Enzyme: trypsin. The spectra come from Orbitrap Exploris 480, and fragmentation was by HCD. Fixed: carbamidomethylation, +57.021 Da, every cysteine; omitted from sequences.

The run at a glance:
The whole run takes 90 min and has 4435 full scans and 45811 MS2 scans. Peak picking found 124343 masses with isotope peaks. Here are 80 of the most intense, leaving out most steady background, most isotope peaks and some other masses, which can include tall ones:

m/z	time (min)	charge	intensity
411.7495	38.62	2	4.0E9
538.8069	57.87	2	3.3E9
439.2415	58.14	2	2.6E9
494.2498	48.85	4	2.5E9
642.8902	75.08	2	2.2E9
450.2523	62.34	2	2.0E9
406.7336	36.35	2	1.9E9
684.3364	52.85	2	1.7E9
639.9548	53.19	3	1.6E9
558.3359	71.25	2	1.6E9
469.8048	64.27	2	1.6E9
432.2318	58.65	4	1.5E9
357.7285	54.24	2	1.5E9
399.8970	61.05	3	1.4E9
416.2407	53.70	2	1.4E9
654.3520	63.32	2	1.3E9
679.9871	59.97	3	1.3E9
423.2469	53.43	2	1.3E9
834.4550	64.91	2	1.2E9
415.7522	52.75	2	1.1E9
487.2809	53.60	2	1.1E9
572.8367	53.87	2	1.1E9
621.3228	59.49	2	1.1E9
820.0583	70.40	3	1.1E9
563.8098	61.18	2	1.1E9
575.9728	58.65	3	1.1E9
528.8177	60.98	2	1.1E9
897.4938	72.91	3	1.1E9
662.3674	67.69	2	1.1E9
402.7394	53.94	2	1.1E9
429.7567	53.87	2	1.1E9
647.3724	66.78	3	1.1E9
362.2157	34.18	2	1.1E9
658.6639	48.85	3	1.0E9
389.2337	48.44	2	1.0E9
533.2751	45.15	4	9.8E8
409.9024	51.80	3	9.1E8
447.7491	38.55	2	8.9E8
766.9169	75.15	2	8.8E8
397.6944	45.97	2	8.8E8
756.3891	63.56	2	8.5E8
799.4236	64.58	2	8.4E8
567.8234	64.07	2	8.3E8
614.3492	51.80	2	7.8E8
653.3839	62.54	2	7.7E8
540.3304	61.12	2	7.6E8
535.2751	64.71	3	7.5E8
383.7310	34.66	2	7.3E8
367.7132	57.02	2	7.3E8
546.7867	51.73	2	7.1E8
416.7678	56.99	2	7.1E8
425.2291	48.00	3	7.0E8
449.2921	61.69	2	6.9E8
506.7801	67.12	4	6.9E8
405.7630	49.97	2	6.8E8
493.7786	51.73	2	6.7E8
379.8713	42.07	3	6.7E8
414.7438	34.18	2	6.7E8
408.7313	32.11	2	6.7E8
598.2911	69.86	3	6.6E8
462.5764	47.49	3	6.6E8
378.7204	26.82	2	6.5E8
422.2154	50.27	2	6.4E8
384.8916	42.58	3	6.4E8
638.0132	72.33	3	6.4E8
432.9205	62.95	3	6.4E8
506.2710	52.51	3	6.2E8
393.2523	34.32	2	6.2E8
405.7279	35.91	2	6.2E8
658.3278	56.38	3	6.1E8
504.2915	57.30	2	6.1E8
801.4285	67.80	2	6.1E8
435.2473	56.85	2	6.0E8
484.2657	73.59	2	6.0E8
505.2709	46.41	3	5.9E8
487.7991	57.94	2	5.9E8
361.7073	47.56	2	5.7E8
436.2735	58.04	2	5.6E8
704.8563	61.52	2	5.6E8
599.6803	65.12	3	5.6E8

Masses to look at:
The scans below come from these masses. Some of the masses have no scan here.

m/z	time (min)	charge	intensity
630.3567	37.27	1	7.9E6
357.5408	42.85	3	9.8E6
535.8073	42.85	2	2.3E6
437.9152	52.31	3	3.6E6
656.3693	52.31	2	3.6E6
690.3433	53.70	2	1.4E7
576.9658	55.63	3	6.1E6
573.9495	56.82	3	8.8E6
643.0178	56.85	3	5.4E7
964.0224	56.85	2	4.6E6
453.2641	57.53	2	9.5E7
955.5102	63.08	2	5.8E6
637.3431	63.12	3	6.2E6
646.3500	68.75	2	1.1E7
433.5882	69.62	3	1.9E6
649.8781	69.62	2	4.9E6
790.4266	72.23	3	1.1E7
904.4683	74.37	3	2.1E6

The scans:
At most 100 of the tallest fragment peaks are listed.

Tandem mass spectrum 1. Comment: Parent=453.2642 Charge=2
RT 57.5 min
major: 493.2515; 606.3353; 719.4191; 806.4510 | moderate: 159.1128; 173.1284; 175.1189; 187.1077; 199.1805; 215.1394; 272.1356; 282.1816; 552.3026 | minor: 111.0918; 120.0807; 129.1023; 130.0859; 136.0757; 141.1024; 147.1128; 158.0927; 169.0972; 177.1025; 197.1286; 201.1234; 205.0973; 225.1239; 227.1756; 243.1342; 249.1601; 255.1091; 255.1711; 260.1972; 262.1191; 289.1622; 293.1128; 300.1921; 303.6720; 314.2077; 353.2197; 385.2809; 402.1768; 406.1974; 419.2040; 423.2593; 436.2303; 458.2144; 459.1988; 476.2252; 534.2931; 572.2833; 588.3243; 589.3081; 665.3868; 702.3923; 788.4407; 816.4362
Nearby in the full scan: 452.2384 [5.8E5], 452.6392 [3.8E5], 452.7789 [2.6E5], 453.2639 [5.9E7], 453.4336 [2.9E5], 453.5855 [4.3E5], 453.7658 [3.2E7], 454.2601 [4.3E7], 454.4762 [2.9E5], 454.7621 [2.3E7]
Sequence: VSIIGFNR, 99%
Assignments:
  120.0807 immonium F
  158.0927 y1-NH3
  159.1128 a2
  169.0972 b2-H2O
  173.1284 int. SI-CO
  175.1189 y1
  177.1025 int. GF-CO
  187.1077 b2
  199.1805 int. II-CO
  201.1234 int. SI
  205.0973 int. GF
  227.1756 int. II
  262.1191 int. FN
  272.1356 y2-NH3
  282.1816 b3-H2O
  289.1622 y2
  300.1921 b3
  303.6720 y5++
  314.2077 int. SII
  419.2040 y3-NH3
  436.2303 y3
  476.2252 y4-NH3
  493.2515 y4
  589.3081 y5-NH3
  606.3353 y5
  702.3923 y6-NH3
  719.4191 y6
  788.4407 y7-H2O
  806.4510 y7

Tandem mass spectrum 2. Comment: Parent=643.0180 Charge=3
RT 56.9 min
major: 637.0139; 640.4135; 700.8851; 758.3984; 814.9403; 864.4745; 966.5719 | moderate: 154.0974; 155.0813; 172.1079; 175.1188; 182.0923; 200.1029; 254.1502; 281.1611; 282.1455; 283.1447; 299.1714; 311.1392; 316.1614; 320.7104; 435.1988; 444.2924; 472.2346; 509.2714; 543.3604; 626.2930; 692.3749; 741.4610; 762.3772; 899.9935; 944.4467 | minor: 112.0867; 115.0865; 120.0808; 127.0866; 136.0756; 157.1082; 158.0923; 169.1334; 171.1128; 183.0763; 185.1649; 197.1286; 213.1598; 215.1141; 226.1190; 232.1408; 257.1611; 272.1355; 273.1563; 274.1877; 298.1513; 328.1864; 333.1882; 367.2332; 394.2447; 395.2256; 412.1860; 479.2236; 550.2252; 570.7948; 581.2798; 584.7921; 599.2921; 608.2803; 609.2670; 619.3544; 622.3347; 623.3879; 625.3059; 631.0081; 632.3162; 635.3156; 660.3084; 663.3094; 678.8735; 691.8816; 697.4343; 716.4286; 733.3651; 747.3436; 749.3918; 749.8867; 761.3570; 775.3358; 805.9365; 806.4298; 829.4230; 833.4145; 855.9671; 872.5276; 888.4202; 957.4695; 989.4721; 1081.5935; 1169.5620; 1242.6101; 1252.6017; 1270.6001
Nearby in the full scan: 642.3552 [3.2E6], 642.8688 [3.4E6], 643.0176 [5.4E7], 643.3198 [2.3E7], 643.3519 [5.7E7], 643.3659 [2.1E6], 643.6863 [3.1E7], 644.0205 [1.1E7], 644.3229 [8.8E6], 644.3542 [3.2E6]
Sequence: QAVLDYRDPQTPVGIVR, 99%
Assignments:
  112.0867 immonium R-NH3
  136.0756 immonium Y
  157.1082 y1-H2O
  158.0923 y1-NH3
  169.1334 int. PV-CO
  171.1128 int. AV
  172.1079 a2
  175.1188 y1
  182.0923 b2-H2O
  183.0763 b2-NH3
  185.1649 int. VL-CO
  197.1286 int. PV
  200.1029 b2
  213.1598 int. VL
  226.1190 int. PQ
  254.1502 int. PVG
  257.1611 y2-NH3
  272.1355 int. RD
  274.1877 y2
  281.1611 b3-H2O
  282.1455 b3-NH3
  299.1714 b3
  320.7104 y6++
  328.1864 int. VLD
  367.2332 int. PVGI
  394.2447 b4-H2O
  395.2256 b4-NH3
  435.1988 int. DYR
  444.2924 y4
  472.2346 b8-H2O++
  509.2714 b5-H2O
  543.3604 y5
  550.2252 int. DYRD
  584.7921 b10-H2O++
  619.3544 y11++
  623.3879 y6-NH3
  635.3156 b11-H2O++
  637.0139 p-H2O+++
  640.4135 y6
  691.8816 y12-H2O++
  692.3749 y12-NH3++
  700.8851 y12++
  741.4610 y7
  749.3918 y13-H2O++
  749.8867 y13-NH3++
  758.3984 y13++
  762.3772 b14-NH3++
  805.9365 y14-H2O++
  806.4298 y14-NH3++
  814.9403 y14++
  829.4230 b7-NH3
  855.9671 y15-NH3++
  864.4745 y15++
  899.9935 y16++
  944.4467 b8-NH3
  966.5719 y9
  1081.5935 y10
  1169.5620 b10-NH3
  1270.6001 b11-NH3

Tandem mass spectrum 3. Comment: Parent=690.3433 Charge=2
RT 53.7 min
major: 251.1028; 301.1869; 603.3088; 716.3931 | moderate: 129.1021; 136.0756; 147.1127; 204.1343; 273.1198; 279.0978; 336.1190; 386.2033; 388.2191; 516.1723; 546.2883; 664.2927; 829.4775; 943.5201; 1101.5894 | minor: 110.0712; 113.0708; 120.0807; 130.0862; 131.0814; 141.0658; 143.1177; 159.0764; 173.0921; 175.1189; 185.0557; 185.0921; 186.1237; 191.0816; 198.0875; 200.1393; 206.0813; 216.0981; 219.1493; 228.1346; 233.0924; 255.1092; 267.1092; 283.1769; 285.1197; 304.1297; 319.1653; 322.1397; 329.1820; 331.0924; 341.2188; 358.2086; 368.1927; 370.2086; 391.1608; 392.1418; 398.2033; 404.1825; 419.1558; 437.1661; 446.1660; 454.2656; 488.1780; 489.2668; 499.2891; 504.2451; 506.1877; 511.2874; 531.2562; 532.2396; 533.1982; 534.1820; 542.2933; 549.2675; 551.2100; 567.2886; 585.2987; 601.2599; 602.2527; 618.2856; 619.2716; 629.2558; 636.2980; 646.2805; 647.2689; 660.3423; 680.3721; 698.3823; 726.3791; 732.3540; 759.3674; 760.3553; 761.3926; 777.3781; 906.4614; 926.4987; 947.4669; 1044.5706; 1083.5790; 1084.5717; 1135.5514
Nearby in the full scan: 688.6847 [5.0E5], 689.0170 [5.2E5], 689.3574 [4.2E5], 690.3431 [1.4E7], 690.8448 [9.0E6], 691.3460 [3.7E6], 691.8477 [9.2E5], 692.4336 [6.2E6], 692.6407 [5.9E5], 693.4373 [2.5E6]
Sequence: DYGTNLIGGTSPGK, 99%
Assignments:
  129.1021 y1-H2O
  130.0862 y1-NH3
  131.0814 int. GT-CO
  136.0756 immonium Y
  141.0658 int. GT-H2O
  147.1127 y1
  159.0764 int. GT
  185.0921 int. SP
  186.1237 y2-H2O
  198.0875 int. TN-H2O
  200.1393 int. NL-CO
  204.1343 y2
  216.0981 int. TN
  228.1346 int. NL
  251.1028 a2
  255.1092 int. GTN-H2O
  273.1198 int. GTN
  279.0978 b2
  283.1769 y3-H2O
  301.1869 y3
  304.1297 int. YGT-H2O
  322.1397 int. YGT
  329.1820 int. TNL
  336.1190 b3
  341.2188 int. NLI
  370.2086 y4-H2O
  386.2033 int. GTNL
  388.2191 y4
  419.1558 b4-H2O
  437.1661 b4
  489.2668 y5
  533.1982 b5-H2O
  534.1820 b5-NH3
  542.2933 y12-H2O++
  546.2883 y6
  551.2100 b5
  585.2987 y7-H2O
  603.3088 y7
  636.2980 a6
  646.2805 b6-H2O
  647.2689 b6-NH3
  664.2927 b6
  698.3823 y8-H2O
  716.3931 y8
  759.3674 b7-H2O
  760.3553 b7-NH3
  777.3781 b7
  829.4775 y9
  926.4987 y10-NH3
  943.5201 y10
  1044.5706 y11
  1083.5790 y12-H2O
  1084.5717 y12-NH3
  1101.5894 y12

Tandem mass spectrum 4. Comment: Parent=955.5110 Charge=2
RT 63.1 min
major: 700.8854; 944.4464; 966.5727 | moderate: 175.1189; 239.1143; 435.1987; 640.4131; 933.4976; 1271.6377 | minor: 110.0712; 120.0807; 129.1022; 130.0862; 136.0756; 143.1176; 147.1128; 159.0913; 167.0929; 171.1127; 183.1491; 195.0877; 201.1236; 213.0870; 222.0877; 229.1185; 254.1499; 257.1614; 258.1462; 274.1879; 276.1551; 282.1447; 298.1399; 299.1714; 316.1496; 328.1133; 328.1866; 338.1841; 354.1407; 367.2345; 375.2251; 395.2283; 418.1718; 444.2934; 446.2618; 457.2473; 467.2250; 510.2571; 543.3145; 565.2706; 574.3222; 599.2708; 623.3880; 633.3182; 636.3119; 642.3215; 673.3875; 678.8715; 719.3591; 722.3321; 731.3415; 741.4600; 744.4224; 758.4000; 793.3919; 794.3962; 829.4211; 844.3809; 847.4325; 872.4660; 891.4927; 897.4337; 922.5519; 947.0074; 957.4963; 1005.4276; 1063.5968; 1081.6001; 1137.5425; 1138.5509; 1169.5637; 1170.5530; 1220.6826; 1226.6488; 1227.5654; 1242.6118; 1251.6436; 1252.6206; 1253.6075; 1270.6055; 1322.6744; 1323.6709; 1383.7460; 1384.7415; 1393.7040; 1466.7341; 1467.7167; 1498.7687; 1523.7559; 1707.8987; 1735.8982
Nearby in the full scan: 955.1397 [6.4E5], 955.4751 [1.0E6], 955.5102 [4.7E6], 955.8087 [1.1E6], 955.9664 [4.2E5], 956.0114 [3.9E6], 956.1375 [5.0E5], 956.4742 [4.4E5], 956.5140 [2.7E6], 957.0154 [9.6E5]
Against scan 2, the neutral mass is about 17.02 Da lighter. Recurring here: that scan's y2, y4, y6, y7, y9, y10, y12++ and y13++. Moved by the same mass: scan 2's b3 to 282.1447.
Sequence: [Gln->pyro-Glu]-QAVLDYRDPQTPVGIVR, 99%
Assignments:
  136.0756 immonium Y
  143.1176 int. AV-CO
  171.1127 int. AV
  175.1189 y1
  201.1236 int. LD-CO
  213.0870 int. DP
  229.1185 int. LD
  254.1499 a3
  257.1614 y2-NH3
  274.1879 y2
  282.1447 b3
  328.1866 int. VLD
  367.2345 a4
  395.2283 b4
  435.1987 int. DYR
  444.2934 y4
  510.2571 b5
  623.3880 y6-NH3
  640.4131 y6
  700.8854 y12++
  741.4600 y7
  758.4000 y13++
  829.4211 b7
  944.4464 b8
  966.5727 y9
  1063.5968 y10-H2O
  1081.6001 y10
  1169.5637 b10
  1220.6826 y11-NH3
  1242.6118 a11
  1270.6055 b11
  1383.7460 y12-NH3
  1384.7415 y12-NH3 13C
  1466.7341 b13
  1498.7687 y13-NH3
  1523.7559 b14
  1707.8987 a16
  1735.8982 b16

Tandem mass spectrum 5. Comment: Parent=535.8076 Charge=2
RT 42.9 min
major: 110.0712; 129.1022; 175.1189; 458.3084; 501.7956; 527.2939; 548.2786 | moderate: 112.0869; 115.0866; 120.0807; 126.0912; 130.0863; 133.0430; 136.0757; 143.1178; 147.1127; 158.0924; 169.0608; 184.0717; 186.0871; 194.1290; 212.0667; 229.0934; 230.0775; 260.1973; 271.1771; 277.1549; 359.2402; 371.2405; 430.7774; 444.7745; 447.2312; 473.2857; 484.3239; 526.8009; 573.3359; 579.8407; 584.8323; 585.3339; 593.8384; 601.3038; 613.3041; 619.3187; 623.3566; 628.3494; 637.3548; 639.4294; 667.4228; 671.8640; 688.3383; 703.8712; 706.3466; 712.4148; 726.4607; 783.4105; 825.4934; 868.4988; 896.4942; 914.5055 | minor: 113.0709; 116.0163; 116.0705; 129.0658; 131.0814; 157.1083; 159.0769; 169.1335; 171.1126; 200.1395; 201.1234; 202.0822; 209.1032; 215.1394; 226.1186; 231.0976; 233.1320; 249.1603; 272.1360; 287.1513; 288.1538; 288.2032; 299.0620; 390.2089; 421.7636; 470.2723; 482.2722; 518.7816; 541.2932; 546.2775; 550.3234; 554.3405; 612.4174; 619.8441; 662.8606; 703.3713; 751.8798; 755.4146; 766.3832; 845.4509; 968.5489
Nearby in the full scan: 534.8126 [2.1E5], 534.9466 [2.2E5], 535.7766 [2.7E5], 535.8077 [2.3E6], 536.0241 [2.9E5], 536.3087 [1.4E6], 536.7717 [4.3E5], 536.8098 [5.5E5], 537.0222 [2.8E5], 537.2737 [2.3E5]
Sequence: NNIRDVALR, 99%
Assignments:
  112.0869 immonium R-NH3
  157.1083 y1-H2O
  158.0924 y1-NH3
  175.1189 y1
  212.0667 b2-NH3
  229.0934 b2
  271.1771 y2-NH3
  288.2032 y2
  359.2402 y3
  421.7636 y7++
  458.3084 y4
  470.2723 y8-NH3++
  526.8009 p-H2O++
  527.2939 p-NH3++
  573.3359 y5
  613.3041 b5
  712.4148 y6-NH3
  755.4146 a7
  766.3832 b7-NH3
  783.4105 b7
  825.4934 y7-NH3
  868.4988 a8
  896.4942 b8

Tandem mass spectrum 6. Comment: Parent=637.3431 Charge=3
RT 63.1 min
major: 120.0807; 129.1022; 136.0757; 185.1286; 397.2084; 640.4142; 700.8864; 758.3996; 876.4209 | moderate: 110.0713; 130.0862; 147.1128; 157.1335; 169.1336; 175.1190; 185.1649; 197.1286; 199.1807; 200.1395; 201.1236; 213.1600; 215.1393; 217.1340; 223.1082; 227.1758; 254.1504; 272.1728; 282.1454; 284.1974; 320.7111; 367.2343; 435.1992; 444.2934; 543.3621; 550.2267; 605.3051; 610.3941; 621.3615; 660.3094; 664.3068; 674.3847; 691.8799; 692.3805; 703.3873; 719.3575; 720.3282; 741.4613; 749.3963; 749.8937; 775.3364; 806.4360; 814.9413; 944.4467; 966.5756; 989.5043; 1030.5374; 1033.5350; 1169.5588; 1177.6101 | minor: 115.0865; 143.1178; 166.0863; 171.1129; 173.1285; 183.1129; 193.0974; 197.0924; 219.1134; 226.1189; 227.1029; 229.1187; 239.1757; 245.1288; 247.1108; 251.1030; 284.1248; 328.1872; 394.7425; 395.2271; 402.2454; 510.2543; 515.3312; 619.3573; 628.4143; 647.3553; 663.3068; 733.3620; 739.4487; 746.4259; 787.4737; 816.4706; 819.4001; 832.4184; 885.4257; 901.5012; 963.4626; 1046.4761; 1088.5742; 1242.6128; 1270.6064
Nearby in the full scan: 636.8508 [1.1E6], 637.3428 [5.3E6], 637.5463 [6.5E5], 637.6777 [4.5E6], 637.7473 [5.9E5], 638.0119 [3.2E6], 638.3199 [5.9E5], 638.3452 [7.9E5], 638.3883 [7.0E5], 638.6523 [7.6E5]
The same neutral mass as scan 4, in a different charge state and at about the same time. The peaks in common include scan 4's b11, y1, y4, y6, y7, y9, y12++ and y13++.
Sequence: [Gln->pyro-Glu]-QAVLDYRDPQTPVGIVR, 99%
Assignments:
  136.0757 immonium Y
  175.1190 y1
  254.1504 a3
  282.1454 b3
  284.1974 int. AVL
  320.7111 y6++
  328.1872 int. VLD
  367.2343 a4
  395.2271 b4
  435.1992 int. DYR
  444.2934 y4
  510.2543 b5
  543.3621 y5
  550.2267 int. DYRD
  619.3573 y11++
  640.4142 y6
  691.8799 y12-H2O++
  692.3805 y12-H2O++ 13C
  700.8864 y12++
  741.4613 y7
  749.3963 y13-H2O++
  749.8937 y13-NH3++
  758.3996 y13++
  806.4360 y14-NH3++
  814.9413 y14++
  944.4467 b8
  966.5756 y9
  1169.5588 b10
  1242.6128 a11
  1270.6064 b11

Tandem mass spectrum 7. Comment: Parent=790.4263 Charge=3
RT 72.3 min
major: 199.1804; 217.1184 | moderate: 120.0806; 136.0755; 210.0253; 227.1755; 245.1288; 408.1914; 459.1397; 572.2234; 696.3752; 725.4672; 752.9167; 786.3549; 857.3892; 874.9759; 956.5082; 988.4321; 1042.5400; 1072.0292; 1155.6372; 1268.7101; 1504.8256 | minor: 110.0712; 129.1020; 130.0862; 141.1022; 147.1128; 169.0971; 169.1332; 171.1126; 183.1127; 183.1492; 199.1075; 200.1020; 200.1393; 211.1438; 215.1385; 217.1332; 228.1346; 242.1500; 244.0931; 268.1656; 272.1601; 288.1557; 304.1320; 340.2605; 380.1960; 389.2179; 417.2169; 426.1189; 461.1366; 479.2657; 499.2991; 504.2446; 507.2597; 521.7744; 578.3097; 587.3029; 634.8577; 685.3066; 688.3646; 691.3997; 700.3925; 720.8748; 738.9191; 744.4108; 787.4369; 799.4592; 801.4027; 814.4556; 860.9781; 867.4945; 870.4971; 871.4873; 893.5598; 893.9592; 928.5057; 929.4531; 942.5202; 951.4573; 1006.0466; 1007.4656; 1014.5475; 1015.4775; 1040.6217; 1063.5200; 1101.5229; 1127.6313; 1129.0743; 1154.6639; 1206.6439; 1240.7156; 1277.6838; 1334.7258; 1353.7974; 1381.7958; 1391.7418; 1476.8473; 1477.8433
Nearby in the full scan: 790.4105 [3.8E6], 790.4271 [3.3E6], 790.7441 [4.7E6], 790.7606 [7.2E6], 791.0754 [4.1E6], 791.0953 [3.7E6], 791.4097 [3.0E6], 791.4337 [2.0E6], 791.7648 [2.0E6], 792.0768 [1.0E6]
Sequence: IGTYSLAVLAHAHGIPFYVAAPT, 90%
Assignments:
  110.0712 immonium H
  120.0806 immonium F
  136.0755 immonium Y
  171.1126 b2
  199.1075 y2-H2O
  217.1184 y2
  242.1500 int. VAA
  268.1656 int. GIP
  272.1601 b3
  288.1557 y3
  408.1914 int. PFY
  417.2169 b4-H2O
  504.2446 b5-H2O
  507.2597 int. PFYV
  688.3646 b7-H2O
  696.3752 b14++
  752.9167 b15++
  787.4369 b8-H2O
  874.9759 b17++
  956.5082 b18++
  1006.0466 b19++
  1334.7258 b13
  1391.7418 b14
  1504.8256 b15

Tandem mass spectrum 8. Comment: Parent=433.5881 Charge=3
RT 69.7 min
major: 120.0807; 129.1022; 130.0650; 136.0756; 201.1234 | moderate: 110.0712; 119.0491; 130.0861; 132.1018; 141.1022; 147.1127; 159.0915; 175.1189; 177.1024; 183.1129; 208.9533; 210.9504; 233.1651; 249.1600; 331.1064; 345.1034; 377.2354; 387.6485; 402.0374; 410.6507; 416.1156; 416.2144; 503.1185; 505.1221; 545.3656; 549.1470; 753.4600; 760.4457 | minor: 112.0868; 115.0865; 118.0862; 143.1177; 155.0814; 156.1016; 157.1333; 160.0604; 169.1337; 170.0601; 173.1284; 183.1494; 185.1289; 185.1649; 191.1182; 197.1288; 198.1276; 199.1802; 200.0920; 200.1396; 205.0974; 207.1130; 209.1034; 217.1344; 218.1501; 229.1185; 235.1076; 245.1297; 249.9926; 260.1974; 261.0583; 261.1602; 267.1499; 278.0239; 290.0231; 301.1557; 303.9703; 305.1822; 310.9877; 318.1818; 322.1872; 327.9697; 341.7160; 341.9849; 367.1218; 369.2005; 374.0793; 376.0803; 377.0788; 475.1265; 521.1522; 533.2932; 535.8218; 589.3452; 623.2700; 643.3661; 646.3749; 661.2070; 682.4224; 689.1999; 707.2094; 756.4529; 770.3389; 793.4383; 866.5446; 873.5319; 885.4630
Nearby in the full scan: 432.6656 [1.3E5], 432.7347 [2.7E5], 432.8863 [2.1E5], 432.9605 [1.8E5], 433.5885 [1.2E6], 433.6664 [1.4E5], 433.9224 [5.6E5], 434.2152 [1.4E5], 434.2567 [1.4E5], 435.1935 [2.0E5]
Sequence: DLGFIAHLATIK, 85%
Assignments:
  110.0712 immonium H
  120.0807 immonium F
  129.1022 y1-H2O
  130.0861 y1-NH3
  147.1127 y1
  201.1234 a2
  229.1185 b2
  260.1974 y2
  318.1818 int. LGF
  322.1872 int. IAH
  341.7160 y6++
  377.2354 y7++
  535.8218 y10++
  545.3656 y5
  682.4224 y6
  753.4600 y7
  866.5446 y8

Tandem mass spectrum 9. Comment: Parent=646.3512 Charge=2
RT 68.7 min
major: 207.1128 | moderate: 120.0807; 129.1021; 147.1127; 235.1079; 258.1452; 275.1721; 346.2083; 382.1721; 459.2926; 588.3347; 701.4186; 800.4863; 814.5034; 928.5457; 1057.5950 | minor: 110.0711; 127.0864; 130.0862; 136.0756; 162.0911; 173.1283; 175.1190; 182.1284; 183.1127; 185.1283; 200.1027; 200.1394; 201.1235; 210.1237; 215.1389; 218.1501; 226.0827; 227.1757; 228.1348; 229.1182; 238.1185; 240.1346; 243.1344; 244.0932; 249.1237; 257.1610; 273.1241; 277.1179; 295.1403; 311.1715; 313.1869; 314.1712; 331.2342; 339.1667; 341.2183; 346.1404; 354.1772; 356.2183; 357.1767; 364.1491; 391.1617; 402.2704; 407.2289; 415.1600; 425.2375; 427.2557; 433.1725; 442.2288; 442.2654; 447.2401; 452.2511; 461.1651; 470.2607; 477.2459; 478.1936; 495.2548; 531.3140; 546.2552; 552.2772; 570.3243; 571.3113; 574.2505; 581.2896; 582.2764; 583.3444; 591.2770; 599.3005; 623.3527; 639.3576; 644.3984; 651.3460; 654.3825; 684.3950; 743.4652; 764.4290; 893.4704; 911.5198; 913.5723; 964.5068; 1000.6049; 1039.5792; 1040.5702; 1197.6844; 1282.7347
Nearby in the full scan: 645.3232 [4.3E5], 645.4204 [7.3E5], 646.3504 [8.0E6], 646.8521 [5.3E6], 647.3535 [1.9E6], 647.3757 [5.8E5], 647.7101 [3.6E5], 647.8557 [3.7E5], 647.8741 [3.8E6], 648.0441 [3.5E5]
Sequence: SFENLLELAQK, 99%
Assignments:
  120.0807 immonium F
  129.1021 y1-H2O
  130.0862 y1-NH3
  147.1127 y1
  185.1283 int. LA
  200.1027 int. AQ
  200.1394 int. NL-CO
  207.1128 a2
  215.1389 int. LE-CO
  226.0827 int. EN-H2O
  227.1757 int. LL
  228.1348 int. NL
  235.1079 b2
  243.1344 int. LE
  244.0932 int. EN
  249.1237 int. FE-CO
  257.1610 y2-H2O
  258.1452 y2-NH3
  275.1721 y2
  277.1179 int. FE
  313.1869 int. LAQ
  314.1712 int. ELA
  339.1667 int. ENL-H2O
  341.2183 int. NLL
  346.1404 b3-H2O
  346.2083 y3
  356.2183 int. LLE
  357.1767 int. ENL
  364.1491 b3
  391.1617 int. FEN
  427.2557 int. LELA
  442.2288 int. ELAQ
  442.2654 y4-NH3
  459.2926 y4
  461.1651 b4-NH3
  470.2607 int. ENLL
  478.1936 b4
  570.3243 y5-H2O
  571.3113 y5-NH3
  574.2505 b5-NH3
  588.3347 y5
  591.2770 b5
  684.3950 y6-NH3
  701.4186 y6
  814.5034 y7
  911.5198 y8-NH3
  928.5457 y8
  1039.5792 y9-H2O
  1040.5702 y9-NH3
  1057.5950 y9

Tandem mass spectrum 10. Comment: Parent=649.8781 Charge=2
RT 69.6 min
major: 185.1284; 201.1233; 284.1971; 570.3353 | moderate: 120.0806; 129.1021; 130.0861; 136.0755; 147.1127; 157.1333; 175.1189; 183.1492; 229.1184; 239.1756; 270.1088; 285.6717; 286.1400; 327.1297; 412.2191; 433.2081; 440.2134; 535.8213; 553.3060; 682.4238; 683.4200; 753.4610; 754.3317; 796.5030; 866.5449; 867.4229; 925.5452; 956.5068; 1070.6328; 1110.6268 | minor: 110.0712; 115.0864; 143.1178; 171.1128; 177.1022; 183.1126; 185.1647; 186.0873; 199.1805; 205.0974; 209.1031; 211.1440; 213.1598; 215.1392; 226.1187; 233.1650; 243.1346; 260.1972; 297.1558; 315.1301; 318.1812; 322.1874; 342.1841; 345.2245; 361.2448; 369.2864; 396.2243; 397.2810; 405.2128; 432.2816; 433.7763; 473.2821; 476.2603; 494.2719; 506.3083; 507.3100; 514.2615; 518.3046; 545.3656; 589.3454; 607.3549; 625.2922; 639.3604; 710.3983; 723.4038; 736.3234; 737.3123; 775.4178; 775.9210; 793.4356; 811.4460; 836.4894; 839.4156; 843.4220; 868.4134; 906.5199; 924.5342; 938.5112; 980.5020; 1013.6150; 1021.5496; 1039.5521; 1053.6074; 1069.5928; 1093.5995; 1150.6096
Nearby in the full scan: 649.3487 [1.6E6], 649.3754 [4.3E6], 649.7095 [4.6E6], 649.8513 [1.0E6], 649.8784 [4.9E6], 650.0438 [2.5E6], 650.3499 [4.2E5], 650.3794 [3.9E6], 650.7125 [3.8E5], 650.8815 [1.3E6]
The same neutral mass as scan 8, at another charge and at about the same time. Shared peaks include scan 8's b2, y1, y2, y5, y6, y7, y8 and y10++.
Sequence: DLGFIAHLATIK, 99%
Assignments:
  110.0712 immonium H
  120.0806 immonium F
  129.1021 y1-H2O
  130.0861 y1-NH3
  147.1127 y1
  201.1233 a2
  229.1184 b2
  260.1972 y2
  286.1400 b3
  318.1812 int. LGF
  322.1874 int. IAH
  361.2448 y3
  405.2128 a4
  432.2816 y4
  433.2081 b4
  433.7763 y8++
  507.3100 y9++
  535.8213 y10++
  545.3656 y5
  682.4238 y6
  753.4610 y7
  866.5449 y8
  938.5112 b9
  1013.6150 y9
  1021.5496 b10-H2O
  1039.5521 b10
  1053.6074 y10-NH3
  1070.6328 y10

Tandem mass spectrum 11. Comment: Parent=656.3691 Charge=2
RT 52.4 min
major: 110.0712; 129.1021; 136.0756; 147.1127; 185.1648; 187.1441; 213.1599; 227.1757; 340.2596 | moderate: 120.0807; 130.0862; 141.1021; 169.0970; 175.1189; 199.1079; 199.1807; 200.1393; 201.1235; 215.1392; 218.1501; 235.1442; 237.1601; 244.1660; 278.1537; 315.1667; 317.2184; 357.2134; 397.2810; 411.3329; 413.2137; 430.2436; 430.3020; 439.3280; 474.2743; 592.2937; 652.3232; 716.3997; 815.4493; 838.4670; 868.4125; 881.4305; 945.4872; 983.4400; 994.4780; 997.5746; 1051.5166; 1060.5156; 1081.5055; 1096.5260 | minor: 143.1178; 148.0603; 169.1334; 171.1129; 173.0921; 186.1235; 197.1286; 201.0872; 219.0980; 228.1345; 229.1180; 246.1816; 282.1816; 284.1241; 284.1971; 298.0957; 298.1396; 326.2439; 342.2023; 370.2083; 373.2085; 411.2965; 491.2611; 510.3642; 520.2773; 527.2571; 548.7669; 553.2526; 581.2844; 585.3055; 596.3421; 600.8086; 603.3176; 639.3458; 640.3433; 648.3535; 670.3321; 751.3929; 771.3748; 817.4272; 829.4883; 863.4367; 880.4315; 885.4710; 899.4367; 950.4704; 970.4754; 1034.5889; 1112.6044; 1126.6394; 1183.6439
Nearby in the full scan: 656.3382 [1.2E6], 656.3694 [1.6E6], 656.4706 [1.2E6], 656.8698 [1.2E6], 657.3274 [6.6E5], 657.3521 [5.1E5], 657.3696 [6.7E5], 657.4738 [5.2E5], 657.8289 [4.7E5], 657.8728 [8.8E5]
Sequence: KADPAIIEPVMK, 99%
Assignments:
  129.1021 y1-H2O
  130.0862 y1-NH3
  147.1127 y1
  200.1393 b2
  278.1537 y2
  298.1396 b3-NH3
  315.1667 b3
  474.2743 y4
  585.3055 y5-H2O
  596.3421 b6
  603.3176 y5
  716.3997 y6
  829.4883 y7
  838.4670 b8
  997.5746 y9
  1034.5889 b10
  1112.6044 y10
  1183.6439 y11

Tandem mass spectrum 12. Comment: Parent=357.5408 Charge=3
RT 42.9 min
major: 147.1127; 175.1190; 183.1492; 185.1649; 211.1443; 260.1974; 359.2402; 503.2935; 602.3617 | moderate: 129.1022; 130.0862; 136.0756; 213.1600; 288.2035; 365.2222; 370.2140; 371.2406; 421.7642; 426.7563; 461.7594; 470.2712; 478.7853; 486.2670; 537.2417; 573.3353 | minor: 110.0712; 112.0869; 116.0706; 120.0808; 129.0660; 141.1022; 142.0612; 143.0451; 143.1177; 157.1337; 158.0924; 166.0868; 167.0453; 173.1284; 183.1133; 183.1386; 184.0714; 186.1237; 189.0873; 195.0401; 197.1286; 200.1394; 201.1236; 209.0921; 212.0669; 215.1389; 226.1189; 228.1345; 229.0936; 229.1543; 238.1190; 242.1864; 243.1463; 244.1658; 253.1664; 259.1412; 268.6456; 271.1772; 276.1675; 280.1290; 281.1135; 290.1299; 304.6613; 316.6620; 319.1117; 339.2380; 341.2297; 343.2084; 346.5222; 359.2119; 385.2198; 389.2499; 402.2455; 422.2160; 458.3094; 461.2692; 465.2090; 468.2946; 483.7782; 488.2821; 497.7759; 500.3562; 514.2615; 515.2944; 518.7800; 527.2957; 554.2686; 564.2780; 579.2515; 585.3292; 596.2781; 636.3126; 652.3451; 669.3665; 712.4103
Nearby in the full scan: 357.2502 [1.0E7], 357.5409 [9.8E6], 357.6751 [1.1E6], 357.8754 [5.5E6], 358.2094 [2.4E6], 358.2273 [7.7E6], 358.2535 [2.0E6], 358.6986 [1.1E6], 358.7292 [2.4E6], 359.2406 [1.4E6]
Same neutral mass as scan 5, at another charge and at about the same time. Recurring here: that scan's b2, y1, y2, y3, y4, y5 and y7++.
Sequence: NNIRDVALR, 99%
Assignments:
  112.0869 immonium R-NH3
  158.0924 y1-NH3
  175.1190 y1
  212.0669 b2-NH3
  229.0936 b2
  271.1772 y2-NH3
  288.2035 y2
  341.2297 y3-H2O
  359.2402 y3
  365.2222 y6++
  385.2198 int. IRD
  421.7642 y7++
  458.3094 y4
  470.2712 y8-NH3++
  478.7853 y8++
  573.3353 y5
  596.2781 b5-NH3
  712.4103 y6-NH3

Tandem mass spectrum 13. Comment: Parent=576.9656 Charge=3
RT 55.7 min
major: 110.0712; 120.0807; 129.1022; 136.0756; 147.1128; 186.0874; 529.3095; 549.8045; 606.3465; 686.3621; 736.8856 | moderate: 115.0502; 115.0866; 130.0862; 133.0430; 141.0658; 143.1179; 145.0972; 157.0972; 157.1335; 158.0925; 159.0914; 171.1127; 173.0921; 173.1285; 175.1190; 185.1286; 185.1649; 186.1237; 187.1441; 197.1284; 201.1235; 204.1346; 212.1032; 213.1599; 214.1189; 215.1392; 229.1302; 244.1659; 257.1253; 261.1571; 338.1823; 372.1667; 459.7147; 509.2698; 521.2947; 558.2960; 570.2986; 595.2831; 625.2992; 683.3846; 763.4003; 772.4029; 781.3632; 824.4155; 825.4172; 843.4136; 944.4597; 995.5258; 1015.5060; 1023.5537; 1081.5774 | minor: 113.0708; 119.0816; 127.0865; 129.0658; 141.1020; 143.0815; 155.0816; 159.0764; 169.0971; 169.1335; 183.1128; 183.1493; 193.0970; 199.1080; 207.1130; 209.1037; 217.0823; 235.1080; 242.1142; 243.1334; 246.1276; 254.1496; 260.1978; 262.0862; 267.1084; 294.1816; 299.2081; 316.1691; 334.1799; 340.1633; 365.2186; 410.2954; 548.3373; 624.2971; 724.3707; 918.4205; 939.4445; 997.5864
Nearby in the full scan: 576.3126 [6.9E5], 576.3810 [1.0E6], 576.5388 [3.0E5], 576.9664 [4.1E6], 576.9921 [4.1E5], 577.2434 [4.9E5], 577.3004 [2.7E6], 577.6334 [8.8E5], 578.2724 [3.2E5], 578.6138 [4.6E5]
Sequence: GGAATCLGGAIRDPLSGR, 99%
Assignments:
  115.0502 b2
  133.0430 immonium C(cam)
  158.0925 a3
  175.1190 y1
  186.0874 b3
  229.1302 a4
  257.1253 b4
  340.1633 b5-H2O
  521.2947 y10++
  529.3095 y5
  549.8045 y11++
  606.3465 y12++
  686.3621 y13++
  736.8856 y14++
  763.4003 y15-H2O++
  772.4029 y15++
  1081.5774 y11-NH3

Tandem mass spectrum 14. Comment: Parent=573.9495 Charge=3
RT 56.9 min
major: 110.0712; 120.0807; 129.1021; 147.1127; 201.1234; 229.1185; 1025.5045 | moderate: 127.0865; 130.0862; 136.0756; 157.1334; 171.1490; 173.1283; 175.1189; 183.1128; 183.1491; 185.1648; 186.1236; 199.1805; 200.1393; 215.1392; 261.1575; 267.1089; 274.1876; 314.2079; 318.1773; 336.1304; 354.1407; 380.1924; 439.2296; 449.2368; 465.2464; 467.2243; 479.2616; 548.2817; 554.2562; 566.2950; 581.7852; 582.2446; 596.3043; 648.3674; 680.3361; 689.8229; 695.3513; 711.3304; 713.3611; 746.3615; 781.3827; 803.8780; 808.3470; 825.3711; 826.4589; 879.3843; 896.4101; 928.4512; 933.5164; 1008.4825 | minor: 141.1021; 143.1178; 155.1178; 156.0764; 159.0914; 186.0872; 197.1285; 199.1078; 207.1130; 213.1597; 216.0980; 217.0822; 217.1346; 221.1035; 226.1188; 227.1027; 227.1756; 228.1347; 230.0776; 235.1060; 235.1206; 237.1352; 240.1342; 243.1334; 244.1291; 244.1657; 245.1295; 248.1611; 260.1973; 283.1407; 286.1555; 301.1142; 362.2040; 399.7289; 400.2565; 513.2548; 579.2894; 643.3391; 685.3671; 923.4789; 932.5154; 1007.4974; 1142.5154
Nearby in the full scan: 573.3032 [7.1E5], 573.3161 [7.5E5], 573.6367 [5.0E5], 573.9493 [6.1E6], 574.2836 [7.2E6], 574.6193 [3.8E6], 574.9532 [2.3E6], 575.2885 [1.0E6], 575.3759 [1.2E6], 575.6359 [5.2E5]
Sequence: IDISEHPFTTNFGNK, 99%
Assignments:
  110.0712 immonium H
  120.0807 immonium F
  129.1021 y1-H2O
  130.0862 y1-NH3
  147.1127 y1
  201.1234 a2
  216.0980 int. TN
  217.0822 int. SE
  217.1346 int. PF-CO
  229.1185 b2
  235.1206 int. HP
  244.1291 y2-NH3
  245.1295 int. PF
  261.1575 y2
  267.1089 int. EH
  314.2079 a3
  318.1773 y3
  336.1304 int. SEH-H2O
  354.1407 int. SEH
  465.2464 y4
  467.2243 int. ISEH
  513.2548 y9++
  579.2894 y5
  581.7852 y10++
  680.3361 y6
  689.8229 y12++
  746.3615 y13++
  781.3827 y7
  803.8780 y14++
  928.4512 y8
  1007.4974 y9-H2O
  1008.4825 y9-NH3
  1025.5045 y9

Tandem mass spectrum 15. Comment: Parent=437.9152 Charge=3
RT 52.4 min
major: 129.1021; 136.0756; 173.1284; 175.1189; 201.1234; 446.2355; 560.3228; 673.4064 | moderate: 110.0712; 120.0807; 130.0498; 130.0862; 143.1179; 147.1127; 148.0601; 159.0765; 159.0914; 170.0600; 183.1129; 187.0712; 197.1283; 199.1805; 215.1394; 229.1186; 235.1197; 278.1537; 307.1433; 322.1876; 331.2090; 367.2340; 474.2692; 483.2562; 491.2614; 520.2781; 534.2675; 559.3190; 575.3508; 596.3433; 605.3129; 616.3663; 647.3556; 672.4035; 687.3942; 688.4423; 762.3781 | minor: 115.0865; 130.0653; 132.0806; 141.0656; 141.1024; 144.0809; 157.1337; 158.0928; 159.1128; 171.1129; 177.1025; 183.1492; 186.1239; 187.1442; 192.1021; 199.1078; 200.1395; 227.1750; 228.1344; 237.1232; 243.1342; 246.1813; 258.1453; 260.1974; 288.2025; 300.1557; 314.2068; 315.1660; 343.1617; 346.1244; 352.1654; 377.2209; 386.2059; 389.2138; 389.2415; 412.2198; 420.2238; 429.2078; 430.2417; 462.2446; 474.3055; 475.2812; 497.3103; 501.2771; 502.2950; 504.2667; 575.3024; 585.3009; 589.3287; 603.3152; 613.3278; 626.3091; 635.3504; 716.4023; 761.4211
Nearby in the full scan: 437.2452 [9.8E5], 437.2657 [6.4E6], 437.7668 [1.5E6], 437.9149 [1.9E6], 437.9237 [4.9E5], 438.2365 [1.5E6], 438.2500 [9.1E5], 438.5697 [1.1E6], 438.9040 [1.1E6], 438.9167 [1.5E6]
Same neutral mass as scan 11, at another charge and at about the same time. Recurring here: scan 11's b2, b3, b6, y1, y2, y4, y5 and y6.
Sequence: KADPAIIEPVMK, 90%
Assignments:
  129.1021 y1-H2O
  130.0862 y1-NH3
  147.1127 y1
  183.1129 b2-NH3
  200.1395 b2
  278.1537 y2
  315.1660 b3
  377.2209 y3
  412.2198 b4
  474.2692 y4
  483.2562 b5
  585.3009 y5-H2O
  596.3433 b6
  603.3152 y5
  716.4023 y6

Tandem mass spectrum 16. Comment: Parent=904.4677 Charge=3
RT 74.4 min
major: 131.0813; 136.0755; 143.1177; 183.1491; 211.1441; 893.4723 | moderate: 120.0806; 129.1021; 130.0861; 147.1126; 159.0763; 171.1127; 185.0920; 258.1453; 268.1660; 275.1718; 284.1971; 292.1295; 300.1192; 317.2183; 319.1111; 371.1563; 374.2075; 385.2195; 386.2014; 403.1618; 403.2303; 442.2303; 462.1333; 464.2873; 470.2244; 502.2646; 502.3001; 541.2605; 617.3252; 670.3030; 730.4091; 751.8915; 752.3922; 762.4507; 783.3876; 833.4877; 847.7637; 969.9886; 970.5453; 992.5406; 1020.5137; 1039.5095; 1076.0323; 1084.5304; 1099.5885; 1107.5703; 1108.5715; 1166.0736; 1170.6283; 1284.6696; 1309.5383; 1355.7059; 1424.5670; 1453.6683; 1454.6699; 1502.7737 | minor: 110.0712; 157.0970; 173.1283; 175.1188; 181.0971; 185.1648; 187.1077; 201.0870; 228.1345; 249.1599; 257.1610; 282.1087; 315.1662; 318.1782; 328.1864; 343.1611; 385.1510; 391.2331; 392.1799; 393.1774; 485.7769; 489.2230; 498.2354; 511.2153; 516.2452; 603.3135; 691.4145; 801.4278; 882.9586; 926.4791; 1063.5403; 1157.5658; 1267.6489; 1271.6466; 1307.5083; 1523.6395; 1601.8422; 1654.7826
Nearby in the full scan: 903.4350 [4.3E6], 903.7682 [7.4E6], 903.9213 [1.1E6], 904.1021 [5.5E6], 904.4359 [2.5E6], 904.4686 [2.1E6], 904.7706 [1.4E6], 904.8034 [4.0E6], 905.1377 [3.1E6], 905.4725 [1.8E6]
Sequence: AVPIYQTSSYVFANAEHAANLFGLK, 99%
Assignments:
  110.0712 immonium H
  120.0806 immonium F
  129.1021 y1-H2O
  130.0861 y1-NH3
  136.0755 immonium Y
  143.1177 a2
  147.1126 y1
  171.1127 b2
  268.1660 b3
  317.2183 y3
  374.2075 int. PIY
  393.1774 int. YQT
  464.2873 y4
  485.7769 y9++
  502.2646 int. PIYQ
  603.3135 int. PIYQT
  691.4145 y6
  751.8915 y14++
  752.3922 y14++ 13C
  762.4507 y7
  801.4278 y15++
  833.4877 y8
  847.7637 y23+++
  882.9586 y16++
  926.4791 y17++
  969.9886 y18++
  970.5453 y9
  1020.5137 y19++
  1076.0323 y20-NH3++
  1099.5885 y10
  1157.5658 y21-NH3++
  1166.0736 y21++
  1170.6283 y11
  1267.6489 y12-NH3
  1284.6696 y12
  1355.7059 y13
  1502.7737 y14
  1601.8422 y15

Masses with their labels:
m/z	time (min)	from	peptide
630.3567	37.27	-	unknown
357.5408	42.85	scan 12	NNIRDVALR
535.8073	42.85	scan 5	NNIRDVALR
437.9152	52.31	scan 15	KADPAIIEPVMK
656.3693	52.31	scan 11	KADPAIIEPVMK
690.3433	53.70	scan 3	DYGTNLIGGTSPGK
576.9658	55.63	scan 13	GGAATCLGGAIRDPLSGR
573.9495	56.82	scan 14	IDISEHPFTTNFGNK
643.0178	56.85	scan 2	QAVLDYRDPQTPVGIVR
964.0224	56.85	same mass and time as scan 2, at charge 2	QAVLDYRDPQTPVGIVR
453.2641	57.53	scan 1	VSIIGFNR
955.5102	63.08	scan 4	[Gln->pyro-Glu]-QAVLDYRDPQTPVGIVR
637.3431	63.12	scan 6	[Gln->pyro-Glu]-QAVLDYRDPQTPVGIVR
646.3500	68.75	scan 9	SFENLLELAQK
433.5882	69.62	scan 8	DLGFIAHLATIK
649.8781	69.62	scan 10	DLGFIAHLATIK
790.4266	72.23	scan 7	IGTYSLAVLAHAHGIPFYVAAPT
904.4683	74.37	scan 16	AVPIYQTSSYVFANAEHAANLFGLK